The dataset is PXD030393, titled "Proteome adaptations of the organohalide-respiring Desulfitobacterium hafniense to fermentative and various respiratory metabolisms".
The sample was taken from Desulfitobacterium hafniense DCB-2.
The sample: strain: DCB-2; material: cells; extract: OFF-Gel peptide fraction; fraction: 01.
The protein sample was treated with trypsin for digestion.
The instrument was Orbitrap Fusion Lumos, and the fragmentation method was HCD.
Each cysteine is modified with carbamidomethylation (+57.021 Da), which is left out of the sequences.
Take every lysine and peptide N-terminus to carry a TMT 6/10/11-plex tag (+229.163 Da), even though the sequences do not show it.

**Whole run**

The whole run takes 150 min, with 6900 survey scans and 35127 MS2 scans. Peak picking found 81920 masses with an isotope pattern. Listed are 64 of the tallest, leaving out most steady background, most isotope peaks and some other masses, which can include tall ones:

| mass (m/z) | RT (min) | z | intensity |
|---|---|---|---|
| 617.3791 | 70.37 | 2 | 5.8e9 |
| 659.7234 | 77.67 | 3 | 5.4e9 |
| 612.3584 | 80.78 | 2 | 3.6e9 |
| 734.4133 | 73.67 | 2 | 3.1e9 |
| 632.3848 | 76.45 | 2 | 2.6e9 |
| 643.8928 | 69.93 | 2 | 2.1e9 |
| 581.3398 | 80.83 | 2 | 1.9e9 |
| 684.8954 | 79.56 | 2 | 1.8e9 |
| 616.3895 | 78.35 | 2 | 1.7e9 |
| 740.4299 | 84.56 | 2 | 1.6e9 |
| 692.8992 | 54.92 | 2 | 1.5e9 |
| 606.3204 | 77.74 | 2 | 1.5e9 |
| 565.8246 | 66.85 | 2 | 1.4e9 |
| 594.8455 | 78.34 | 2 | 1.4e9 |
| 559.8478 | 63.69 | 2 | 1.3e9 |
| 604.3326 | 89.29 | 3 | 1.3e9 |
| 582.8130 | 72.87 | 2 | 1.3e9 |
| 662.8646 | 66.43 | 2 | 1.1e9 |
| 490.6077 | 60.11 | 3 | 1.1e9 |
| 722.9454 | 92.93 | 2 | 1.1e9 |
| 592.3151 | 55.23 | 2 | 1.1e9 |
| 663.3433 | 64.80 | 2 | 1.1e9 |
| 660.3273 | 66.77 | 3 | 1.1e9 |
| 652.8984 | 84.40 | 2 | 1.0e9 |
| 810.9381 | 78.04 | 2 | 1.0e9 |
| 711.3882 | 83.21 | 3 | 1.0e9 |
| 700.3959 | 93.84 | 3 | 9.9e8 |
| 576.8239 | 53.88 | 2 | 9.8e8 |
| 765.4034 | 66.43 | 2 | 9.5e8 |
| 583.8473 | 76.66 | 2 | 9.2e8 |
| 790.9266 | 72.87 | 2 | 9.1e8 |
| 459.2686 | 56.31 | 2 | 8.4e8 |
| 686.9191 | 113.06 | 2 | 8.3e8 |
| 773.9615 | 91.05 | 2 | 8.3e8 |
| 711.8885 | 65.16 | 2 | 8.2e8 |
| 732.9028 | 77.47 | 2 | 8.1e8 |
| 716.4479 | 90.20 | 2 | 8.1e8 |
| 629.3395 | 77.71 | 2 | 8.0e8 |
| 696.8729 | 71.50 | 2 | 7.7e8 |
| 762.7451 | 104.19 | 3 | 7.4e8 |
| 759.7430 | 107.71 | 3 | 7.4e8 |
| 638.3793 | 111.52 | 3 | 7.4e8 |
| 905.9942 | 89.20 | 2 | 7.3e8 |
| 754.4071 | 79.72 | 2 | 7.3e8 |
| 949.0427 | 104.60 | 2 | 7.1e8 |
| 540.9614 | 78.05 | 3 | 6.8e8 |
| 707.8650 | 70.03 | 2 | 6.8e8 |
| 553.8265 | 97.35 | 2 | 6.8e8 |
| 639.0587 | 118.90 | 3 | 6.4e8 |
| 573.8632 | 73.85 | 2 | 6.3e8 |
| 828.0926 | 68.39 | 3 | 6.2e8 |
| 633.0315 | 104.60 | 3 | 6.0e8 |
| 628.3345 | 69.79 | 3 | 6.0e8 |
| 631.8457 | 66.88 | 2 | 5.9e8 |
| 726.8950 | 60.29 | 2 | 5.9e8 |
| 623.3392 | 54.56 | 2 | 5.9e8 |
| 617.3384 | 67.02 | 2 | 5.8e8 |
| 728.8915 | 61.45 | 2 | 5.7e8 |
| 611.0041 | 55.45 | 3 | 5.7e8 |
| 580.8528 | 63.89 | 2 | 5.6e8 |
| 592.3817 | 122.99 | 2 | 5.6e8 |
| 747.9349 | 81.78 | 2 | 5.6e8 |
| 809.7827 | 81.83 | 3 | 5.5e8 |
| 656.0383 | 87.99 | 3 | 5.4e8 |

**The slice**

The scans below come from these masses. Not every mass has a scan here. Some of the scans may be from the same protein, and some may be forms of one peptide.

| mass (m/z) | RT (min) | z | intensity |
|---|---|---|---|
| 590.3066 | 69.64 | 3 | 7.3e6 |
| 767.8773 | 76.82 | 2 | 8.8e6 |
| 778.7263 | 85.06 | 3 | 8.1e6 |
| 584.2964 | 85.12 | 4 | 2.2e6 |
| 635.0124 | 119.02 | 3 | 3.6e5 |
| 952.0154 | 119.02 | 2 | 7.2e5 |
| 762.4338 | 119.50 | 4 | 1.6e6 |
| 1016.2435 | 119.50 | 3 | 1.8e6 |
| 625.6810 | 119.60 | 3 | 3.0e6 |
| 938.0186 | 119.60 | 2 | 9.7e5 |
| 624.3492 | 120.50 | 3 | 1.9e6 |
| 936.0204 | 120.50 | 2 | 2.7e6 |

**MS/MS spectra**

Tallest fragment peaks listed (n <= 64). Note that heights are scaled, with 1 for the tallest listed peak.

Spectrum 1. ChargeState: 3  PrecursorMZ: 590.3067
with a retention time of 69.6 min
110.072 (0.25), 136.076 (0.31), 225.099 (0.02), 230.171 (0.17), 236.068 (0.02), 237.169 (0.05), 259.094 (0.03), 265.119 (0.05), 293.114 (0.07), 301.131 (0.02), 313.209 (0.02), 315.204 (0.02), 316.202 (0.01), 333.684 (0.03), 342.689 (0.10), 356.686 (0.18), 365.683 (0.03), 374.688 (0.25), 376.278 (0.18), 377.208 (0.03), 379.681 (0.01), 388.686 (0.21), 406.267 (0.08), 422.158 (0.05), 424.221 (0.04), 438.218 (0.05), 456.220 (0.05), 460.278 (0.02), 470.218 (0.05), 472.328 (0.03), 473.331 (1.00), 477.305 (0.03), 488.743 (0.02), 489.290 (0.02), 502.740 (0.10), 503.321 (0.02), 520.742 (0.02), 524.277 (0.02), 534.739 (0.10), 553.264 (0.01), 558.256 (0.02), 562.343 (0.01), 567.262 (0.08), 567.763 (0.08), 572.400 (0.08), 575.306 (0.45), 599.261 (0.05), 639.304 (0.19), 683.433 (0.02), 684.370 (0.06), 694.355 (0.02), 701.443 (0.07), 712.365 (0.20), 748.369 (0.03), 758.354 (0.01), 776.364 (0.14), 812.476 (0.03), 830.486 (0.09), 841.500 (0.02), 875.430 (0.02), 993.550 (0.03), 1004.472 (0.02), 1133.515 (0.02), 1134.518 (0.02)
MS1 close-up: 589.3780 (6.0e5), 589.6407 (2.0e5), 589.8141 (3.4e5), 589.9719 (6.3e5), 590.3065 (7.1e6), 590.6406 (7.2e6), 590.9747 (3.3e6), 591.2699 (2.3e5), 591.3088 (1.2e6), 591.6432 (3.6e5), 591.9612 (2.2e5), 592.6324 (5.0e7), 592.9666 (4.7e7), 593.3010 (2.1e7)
Plausible peptides:
#1 M[+15.9949]FDHYEEVPK, probability 99%
Source protein: Elongation factor G (fusA, B8G1W3)
Ions assigned:
110.072 H immonium
136.076 Y immonium
230.171 whole tag
237.169 y2++
259.094 internal-EE
265.119 internal-YE-CO
293.114 internal-YE
301.131 internal-HY
376.278 y1
377.208 b1
379.681 b4-H2O++
388.686 b4++
422.158 internal-YEE
460.278 b2-CH4SO
470.218 b5++
473.331 y2
524.277 b2
534.739 b6++
572.400 y3
575.306 b3-CH4SO
599.261 b7++
639.304 b3
683.433 y4-H2O
701.443 y4
712.365 b4-CH4SO
748.369 a4
758.354 b4-H2O
776.364 b4
812.476 y5-H2O
830.486 y5
875.430 b5-CH4SO
993.550 y6
1004.472 b6-CH4SO
1133.515 b7-CH4SO
1134.518 b7-CH4SO iso1

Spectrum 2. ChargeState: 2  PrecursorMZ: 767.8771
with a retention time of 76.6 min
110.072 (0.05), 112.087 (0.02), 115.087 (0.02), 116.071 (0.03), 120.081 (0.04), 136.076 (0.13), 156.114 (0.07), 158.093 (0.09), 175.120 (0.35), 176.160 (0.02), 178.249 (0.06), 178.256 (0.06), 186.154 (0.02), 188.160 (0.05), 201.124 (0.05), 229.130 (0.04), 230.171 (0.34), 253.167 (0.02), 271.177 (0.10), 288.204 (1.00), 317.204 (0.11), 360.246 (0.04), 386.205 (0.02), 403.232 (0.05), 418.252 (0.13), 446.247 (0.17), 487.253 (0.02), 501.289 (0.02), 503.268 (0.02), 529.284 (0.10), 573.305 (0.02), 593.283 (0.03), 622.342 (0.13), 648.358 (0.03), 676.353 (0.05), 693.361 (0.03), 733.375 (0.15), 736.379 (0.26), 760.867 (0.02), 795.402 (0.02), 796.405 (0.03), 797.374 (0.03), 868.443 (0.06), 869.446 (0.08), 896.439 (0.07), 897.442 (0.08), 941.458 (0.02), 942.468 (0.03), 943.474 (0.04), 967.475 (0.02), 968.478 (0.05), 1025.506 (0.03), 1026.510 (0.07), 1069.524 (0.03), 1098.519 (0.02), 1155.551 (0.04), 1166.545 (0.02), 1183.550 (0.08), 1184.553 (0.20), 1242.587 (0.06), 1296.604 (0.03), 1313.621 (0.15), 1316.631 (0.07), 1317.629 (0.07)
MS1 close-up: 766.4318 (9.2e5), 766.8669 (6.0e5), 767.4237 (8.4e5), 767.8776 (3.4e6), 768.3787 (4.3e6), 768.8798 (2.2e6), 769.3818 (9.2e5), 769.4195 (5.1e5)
Plausible peptides:
#1 SEM[+15.9949]FGYATDLR, probability 99%
Source protein: Elongation factor G (fusA, B8G1W3)
Ions assigned:
112.087 R-NH3 immonium
120.081 F immonium
136.076 Y immonium
158.093 y1-NH3
175.120 y1
230.171 whole tag
271.177 y2-NH3
288.204 y2
317.204 b1
386.205 y3-NH3
403.232 y3
418.252 a2
446.247 b2
487.253 y4-NH3
529.284 b3-CH4SO
593.283 b3
676.353 b4-CH4SO
733.375 b5-CH4SO
795.402 y7
797.374 b5
896.439 b6-CH4SO
942.468 y8
967.475 b7-CH4SO
1025.506 y9-CH4SO
1183.550 b9-CH4SO

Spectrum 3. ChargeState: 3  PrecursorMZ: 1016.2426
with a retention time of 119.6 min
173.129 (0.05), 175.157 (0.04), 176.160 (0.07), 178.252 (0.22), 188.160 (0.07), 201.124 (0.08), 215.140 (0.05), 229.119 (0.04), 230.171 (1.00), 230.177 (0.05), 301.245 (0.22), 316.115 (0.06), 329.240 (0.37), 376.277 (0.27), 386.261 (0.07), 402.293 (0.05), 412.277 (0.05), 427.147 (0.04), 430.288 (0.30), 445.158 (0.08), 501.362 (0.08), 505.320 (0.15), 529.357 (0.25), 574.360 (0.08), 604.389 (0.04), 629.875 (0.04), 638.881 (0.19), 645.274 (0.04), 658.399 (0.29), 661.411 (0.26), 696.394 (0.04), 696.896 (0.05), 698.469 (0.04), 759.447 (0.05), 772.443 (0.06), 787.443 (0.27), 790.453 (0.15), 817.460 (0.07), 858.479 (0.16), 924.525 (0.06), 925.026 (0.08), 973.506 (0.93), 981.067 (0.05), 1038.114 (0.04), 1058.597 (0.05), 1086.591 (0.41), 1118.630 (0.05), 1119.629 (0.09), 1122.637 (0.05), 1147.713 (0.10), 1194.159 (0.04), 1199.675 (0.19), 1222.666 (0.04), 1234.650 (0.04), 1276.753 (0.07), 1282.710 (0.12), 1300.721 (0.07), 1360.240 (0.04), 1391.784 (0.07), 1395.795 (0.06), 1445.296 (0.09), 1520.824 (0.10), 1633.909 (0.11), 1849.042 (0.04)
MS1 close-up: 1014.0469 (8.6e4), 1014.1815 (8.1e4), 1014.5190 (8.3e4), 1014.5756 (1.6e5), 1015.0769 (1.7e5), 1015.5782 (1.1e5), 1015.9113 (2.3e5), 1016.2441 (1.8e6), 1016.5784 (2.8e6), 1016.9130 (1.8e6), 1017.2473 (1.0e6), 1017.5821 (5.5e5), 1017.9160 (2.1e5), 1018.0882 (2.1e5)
Plausible peptides:
#1 VTVEEADLITILEDEKEGVEK, probability 99%
Source protein: Cof-like hydrolase (Dhaf_4730, B8FYX3)
Ions assigned:
173.129 internal-TV-CO
201.124 internal-TV
215.140 internal-IT
229.119 internal-VE
230.171 whole tag
301.245 a1
316.115 internal-EAD
329.240 b1
376.277 y1
402.293 a2
412.277 b2-H2O
430.288 b2
445.158 internal-EEAD
501.362 a3
505.320 y2
529.357 b3
574.360 y6++
604.389 y3
629.875 y7-H2O++
638.881 y7++
658.399 b4
661.411 y4
696.394 y8++
696.896 y8++ iso1
759.447 a5
772.443 y5-H2O
787.443 b5
790.453 y5
817.460 y10++
858.479 b6
924.525 y12++
925.026 y12++ iso1
973.506 b7
981.067 y13++
1058.597 a8
1086.591 b8
1147.713 y6
1199.675 b9
1276.753 y7
1282.710 b10-H2O
1300.721 b10
1391.784 y8
1395.795 b11-H2O
1520.824 y9
1633.909 y10

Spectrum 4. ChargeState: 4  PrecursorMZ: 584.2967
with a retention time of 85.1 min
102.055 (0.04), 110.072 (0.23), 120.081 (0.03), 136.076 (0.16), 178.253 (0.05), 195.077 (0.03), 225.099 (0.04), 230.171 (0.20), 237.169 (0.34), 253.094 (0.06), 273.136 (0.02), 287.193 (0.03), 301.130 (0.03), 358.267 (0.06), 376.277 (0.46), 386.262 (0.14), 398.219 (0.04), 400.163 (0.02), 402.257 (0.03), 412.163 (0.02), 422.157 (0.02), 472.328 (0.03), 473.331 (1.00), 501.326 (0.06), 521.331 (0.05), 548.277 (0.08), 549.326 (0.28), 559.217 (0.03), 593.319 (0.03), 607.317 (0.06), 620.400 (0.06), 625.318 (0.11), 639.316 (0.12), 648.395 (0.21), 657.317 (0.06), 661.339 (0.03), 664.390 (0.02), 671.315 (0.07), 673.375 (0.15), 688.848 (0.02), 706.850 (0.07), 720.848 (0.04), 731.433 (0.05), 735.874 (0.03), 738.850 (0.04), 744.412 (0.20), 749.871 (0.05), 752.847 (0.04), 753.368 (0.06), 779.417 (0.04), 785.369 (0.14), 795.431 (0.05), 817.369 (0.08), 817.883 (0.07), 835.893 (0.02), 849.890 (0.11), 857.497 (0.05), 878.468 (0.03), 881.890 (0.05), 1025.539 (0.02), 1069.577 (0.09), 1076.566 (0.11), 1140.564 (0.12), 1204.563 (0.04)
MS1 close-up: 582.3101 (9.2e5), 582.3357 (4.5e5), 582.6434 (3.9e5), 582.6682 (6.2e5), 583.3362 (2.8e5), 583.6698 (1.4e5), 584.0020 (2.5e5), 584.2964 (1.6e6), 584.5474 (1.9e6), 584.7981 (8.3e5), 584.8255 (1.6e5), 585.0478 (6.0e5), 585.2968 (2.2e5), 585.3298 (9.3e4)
Compared with scan 1, the neutral mass is about 565.26 Da heavier. Shared peaks include that scan's y1, y2 and y2++. Shifted by that mass, divided by the ion's charge: scan 1's b3 to 1204.563 (b8 here), b4++ to 671.315 (b9++ here), b5++ to 752.847 (b10++ here), b6++ to 817.369 (b11++ here), b7++ to 881.890 (b12++ here).
Plausible peptides:
#1 GVYVM[+15.9949]M[+15.9949]FDHYEEVPK, probability 99%
Source protein: Elongation factor G (fusA, B8G1W3)
Ions assigned:
102.055 E immonium
110.072 H immonium
120.081 F immonium
136.076 Y immonium
225.099 internal-DH-CO
230.171 whole tag
237.169 y2++
253.094 internal-DH
273.136 internal-HY-CO
287.193 b1
301.130 internal-HY
358.267 a2
376.277 y1
386.262 b2
400.163 internal-FDH
422.157 internal-YEE
473.331 y2
521.331 a3
549.326 b3
559.217 internal-HYEE
620.400 a4
648.395 b4
671.315 b9++
731.433 b5-CH4SO
752.847 b10++
795.431 b5
817.369 b11++
878.468 b6-CH4SO
881.890 b12++
1025.539 b7-CH4SO
1140.564 b8-CH4SO
1204.563 b8

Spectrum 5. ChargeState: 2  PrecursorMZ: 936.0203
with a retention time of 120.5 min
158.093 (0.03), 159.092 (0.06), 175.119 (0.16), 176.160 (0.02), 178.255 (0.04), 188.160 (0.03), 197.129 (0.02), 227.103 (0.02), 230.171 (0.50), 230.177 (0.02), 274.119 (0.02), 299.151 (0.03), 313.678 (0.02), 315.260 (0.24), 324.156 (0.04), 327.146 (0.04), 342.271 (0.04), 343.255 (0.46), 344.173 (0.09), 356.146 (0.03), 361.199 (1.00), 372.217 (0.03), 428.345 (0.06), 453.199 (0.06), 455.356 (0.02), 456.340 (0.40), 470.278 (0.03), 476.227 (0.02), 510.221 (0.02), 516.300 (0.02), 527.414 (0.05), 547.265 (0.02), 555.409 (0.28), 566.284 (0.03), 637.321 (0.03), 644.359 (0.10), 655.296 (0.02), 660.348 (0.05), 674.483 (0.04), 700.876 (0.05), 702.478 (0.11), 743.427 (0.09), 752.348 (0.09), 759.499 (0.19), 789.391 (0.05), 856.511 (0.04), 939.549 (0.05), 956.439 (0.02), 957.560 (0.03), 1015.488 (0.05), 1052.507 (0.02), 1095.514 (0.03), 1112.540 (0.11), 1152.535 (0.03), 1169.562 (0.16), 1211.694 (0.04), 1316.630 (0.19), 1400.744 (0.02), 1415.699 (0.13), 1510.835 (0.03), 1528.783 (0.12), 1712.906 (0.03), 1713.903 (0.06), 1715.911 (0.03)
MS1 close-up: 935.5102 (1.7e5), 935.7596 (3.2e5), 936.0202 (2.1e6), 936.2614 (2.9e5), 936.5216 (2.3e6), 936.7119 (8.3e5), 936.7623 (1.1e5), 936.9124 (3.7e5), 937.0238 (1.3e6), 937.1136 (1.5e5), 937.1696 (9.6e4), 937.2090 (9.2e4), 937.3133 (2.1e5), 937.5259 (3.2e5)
Plausible peptides:
#1 IIVFGPPEELADWR, probability 99%
Source protein: Cof-like hydrolase (Dhaf_4730, B8FYX3)
Ions assigned:
158.093 y1-NH3
159.092 W immonium
175.119 y1
227.103 internal-PE
230.171 whole tag
315.260 a1
324.156 internal-PPE
343.255 b1
344.173 y2-NH3
356.146 internal-PEE
361.199 y2
428.345 a2
453.199 internal-PPEE
456.340 b2
476.227 y3
527.414 a3
547.265 y4
555.409 b3
566.284 internal-PPEEL
637.321 internal-PPEELA
655.296 internal-PEELAD
660.348 y5
674.483 a4
702.478 b4
759.499 b5
789.391 y6
1015.488 y8
1095.514 y9-NH3
1112.540 y9
1152.535 y10-NH3
1169.562 y10
1211.694 b9
1316.630 y11
1415.699 y12
1510.835 b12
1528.783 y13

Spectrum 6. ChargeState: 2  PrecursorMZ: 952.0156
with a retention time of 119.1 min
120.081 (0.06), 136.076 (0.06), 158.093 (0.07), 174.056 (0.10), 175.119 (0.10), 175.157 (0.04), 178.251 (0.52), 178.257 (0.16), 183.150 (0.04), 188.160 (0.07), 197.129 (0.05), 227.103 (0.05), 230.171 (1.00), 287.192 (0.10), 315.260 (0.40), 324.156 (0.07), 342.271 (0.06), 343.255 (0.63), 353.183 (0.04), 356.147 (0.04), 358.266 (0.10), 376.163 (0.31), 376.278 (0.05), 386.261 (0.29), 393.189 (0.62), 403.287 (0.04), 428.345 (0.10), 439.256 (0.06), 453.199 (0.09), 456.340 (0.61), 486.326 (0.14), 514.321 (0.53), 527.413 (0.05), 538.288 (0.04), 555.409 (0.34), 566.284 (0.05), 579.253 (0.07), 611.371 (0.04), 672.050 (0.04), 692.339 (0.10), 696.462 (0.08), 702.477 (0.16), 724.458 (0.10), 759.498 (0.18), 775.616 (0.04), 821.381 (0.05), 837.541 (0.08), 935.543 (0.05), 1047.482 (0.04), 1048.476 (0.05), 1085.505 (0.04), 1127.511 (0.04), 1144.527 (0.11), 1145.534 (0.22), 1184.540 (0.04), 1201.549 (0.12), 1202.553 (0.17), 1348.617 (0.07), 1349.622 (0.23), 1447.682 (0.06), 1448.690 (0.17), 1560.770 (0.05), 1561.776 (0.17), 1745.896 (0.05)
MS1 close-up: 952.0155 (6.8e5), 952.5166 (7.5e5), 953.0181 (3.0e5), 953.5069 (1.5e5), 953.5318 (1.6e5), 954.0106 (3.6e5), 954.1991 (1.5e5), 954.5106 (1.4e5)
Compared with scan 5, this peptide measures about 31.99 Da heavier. The peaks in common include that scan's b1, b2, b3, b4, b5 and y1. Shifted by that mass: scan 5's y2 to 393.189, y4 to 579.253, y5 to 692.339, y6 to 821.381, y8 to 1047.482.
Plausible peptides:
#1 IIVFGPPEELADW[+31.9898]R, probability 90%
Source protein: Cof-like hydrolase (Dhaf_4730, B8FYX3)
Ions assigned:
120.081 F immonium
158.093 y1-NH3
175.119 y1
227.103 internal-PE
230.171 whole tag
315.260 a1
324.156 internal-PPE
343.255 b1
356.147 internal-PEE
376.163 y2-NH3
393.189 y2
428.345 a2
453.199 internal-PPEE
456.340 b2
527.413 a3
555.409 b3
566.284 internal-PPEEL
579.253 y4
692.339 y5
702.477 b4
759.498 b5
821.381 y6
1047.482 y8
1127.511 y9-NH3
1144.527 y9
1201.549 y10
1202.553 y10 iso1
1348.617 y11
1447.682 y12
1560.770 y13

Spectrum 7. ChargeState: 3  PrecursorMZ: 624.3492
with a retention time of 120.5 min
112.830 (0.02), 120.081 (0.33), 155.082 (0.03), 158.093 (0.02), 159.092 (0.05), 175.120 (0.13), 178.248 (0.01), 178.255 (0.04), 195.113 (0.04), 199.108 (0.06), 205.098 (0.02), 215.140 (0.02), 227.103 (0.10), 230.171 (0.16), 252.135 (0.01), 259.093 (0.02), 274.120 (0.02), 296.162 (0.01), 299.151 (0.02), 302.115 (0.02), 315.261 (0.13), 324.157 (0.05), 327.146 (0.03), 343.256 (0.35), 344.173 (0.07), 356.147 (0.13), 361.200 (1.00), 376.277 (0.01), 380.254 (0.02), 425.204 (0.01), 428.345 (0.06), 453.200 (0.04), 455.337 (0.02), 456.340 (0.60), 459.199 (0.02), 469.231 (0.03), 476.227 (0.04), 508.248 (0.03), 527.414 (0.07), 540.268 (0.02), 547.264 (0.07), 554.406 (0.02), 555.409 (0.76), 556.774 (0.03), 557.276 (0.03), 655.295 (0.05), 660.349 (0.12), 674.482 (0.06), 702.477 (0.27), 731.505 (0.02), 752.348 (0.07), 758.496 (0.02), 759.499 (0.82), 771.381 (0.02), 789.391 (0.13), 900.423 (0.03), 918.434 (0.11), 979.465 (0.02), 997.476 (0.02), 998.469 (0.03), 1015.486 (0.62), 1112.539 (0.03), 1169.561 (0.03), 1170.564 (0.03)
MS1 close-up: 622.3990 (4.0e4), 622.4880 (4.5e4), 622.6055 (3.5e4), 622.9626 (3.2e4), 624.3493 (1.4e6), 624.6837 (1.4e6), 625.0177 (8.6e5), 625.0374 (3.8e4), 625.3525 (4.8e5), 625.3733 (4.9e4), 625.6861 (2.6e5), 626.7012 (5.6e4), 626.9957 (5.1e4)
Same neutral mass as scan 5, in a different charge state and at about the same time. Shared peaks include that scan's y2, y3, y4, y5, y6, y8, y9 and y10.
Plausible peptides:
#1 IIVFGPPEELADWR, probability 99%
Source protein: Cof-like hydrolase (Dhaf_4730, B8FYX3)
Ions assigned:
120.081 F immonium
155.082 internal-GP
158.093 y1-NH3
159.092 W immonium
175.120 y1
195.113 internal-PP
199.108 internal-PE-CO
205.098 internal-FG
227.103 internal-PE
230.171 whole tag
252.135 internal-GPP
259.093 internal-EE
274.120 internal-DW-CO
302.115 internal-DW
315.261 a1
324.157 internal-PPE
343.256 b1
344.173 y2-NH3
356.147 internal-PEE
361.200 y2
428.345 a2
453.200 internal-PPEE
456.340 b2
459.199 y3-NH3
469.231 internal-PEEL
476.227 y3
508.248 y8++
527.414 a3
540.268 internal-PEELA
547.264 y4
555.409 b3
556.774 y9++
557.276 y9++ iso1
655.295 internal-PEELAD
660.349 y5
674.482 a4
702.477 b4
731.505 a5
759.499 b5
771.381 y6-H2O
789.391 y6
900.423 y7-H2O
918.434 y7
997.476 y8-H2O
998.469 y8-NH3
1015.486 y8
1112.539 y9
1169.561 y10
1170.564 y10 iso1

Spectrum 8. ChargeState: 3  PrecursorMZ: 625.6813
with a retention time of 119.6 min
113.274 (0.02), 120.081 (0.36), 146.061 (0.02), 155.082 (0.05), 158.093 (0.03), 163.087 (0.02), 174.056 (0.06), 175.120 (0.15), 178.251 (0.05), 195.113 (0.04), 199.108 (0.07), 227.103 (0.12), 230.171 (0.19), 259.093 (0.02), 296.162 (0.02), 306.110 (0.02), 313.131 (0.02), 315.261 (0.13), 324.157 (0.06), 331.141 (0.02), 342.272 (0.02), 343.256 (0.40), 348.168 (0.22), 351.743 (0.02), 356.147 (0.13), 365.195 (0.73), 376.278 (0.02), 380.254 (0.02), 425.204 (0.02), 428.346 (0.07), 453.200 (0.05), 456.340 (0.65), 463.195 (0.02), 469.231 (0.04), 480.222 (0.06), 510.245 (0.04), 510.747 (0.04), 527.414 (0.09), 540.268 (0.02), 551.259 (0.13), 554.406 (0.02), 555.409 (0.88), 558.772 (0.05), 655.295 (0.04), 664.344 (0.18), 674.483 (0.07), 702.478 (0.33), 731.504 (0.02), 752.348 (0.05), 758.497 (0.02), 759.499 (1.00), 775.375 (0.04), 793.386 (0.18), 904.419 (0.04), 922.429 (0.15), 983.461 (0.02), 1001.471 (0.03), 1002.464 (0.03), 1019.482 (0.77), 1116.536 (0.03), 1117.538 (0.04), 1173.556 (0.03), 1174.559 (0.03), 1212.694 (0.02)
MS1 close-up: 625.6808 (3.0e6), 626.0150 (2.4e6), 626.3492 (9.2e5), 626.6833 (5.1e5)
Compared with scan 5, the neutral mass is about 4.00 Da heavier. Recurring here: scan 5's b1, b2, b3, b4, b5 and y1. Moved by the same mass: scan 5's y2 to 365.195, y3 to 480.222, y4 to 551.259, y5 to 664.344, y6 to 793.386.
Plausible peptides:
#1 IIVFGPPEELADW[+3.9949]R, probability 90%
Source protein: Cof-like hydrolase (Dhaf_4730, B8FYX3)
Ions assigned:
120.081 F immonium
155.082 internal-GP
158.093 y1-NH3
175.120 y1
195.113 internal-PP
199.108 internal-PE-CO
227.103 internal-PE
230.171 whole tag
259.093 internal-EE
306.110 internal-DW[+3.9949]
315.261 a1
324.157 internal-PPE
343.256 b1
348.168 y2-NH3
356.147 internal-PEE
365.195 y2
428.346 a2
453.200 internal-PPEE
456.340 b2
463.195 y3-NH3
469.231 internal-PEEL
480.222 y3
510.245 y8++
510.747 y8++ iso1
527.414 a3
540.268 internal-PEELA
551.259 y4
555.409 b3
558.772 y9++
655.295 internal-PEELAD
664.344 y5
674.483 a4
702.478 b4
731.504 a5
759.499 b5
775.375 y6-H2O
793.386 y6
904.419 y7-H2O
922.429 y7
1001.471 y8-H2O
1002.464 y8-NH3
1019.482 y8
1116.536 y9
1117.538 y9 iso1
1173.556 y10
1174.559 y10 iso1

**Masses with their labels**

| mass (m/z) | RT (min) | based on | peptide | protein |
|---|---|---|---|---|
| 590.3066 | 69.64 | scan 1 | M[+15.9949]FDHYEEVPK | fusA |
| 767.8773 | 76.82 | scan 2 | SEM[+15.9949]FGYATDLR | fusA |
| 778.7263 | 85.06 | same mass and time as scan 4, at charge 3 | GVYVM[+15.9949]M[+15.9949]FDHYEEVPK | fusA |
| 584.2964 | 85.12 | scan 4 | GVYVM[+15.9949]M[+15.9949]FDHYEEVPK | fusA |
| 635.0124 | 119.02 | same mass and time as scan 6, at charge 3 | IIVFGPPEELADW[+31.9898]R | Cof-like hydrolase (B8FYX3) |
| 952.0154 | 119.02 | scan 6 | IIVFGPPEELADW[+31.9898]R | Cof-like hydrolase (B8FYX3) |
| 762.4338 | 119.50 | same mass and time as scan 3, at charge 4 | VTVEEADLITILEDEKEGVEK | Cof-like hydrolase (B8FYX3) |
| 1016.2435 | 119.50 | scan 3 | VTVEEADLITILEDEKEGVEK | Cof-like hydrolase (B8FYX3) |
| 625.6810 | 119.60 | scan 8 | IIVFGPPEELADW[+3.9949]R | Cof-like hydrolase (B8FYX3) |
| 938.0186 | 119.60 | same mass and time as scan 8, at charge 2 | IIVFGPPEELADW[+3.9949]R | Cof-like hydrolase (B8FYX3) |
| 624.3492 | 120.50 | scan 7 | IIVFGPPEELADWR | Cof-like hydrolase (B8FYX3) |
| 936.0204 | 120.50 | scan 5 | IIVFGPPEELADWR | Cof-like hydrolase (B8FYX3) |

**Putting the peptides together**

- Scans 1, 2 and 4: 3 peptides of Elongation factor G (fusA, B8G1W3). These scans cover residues 648-658 and 665-679 of its 692 residues.
- Scans 3, 5, 6, 7 and 8: 2 peptides of Cof-like hydrolase (Dhaf_4730, B8FYX3). These scans cover residues 130-164 of its 270 residues.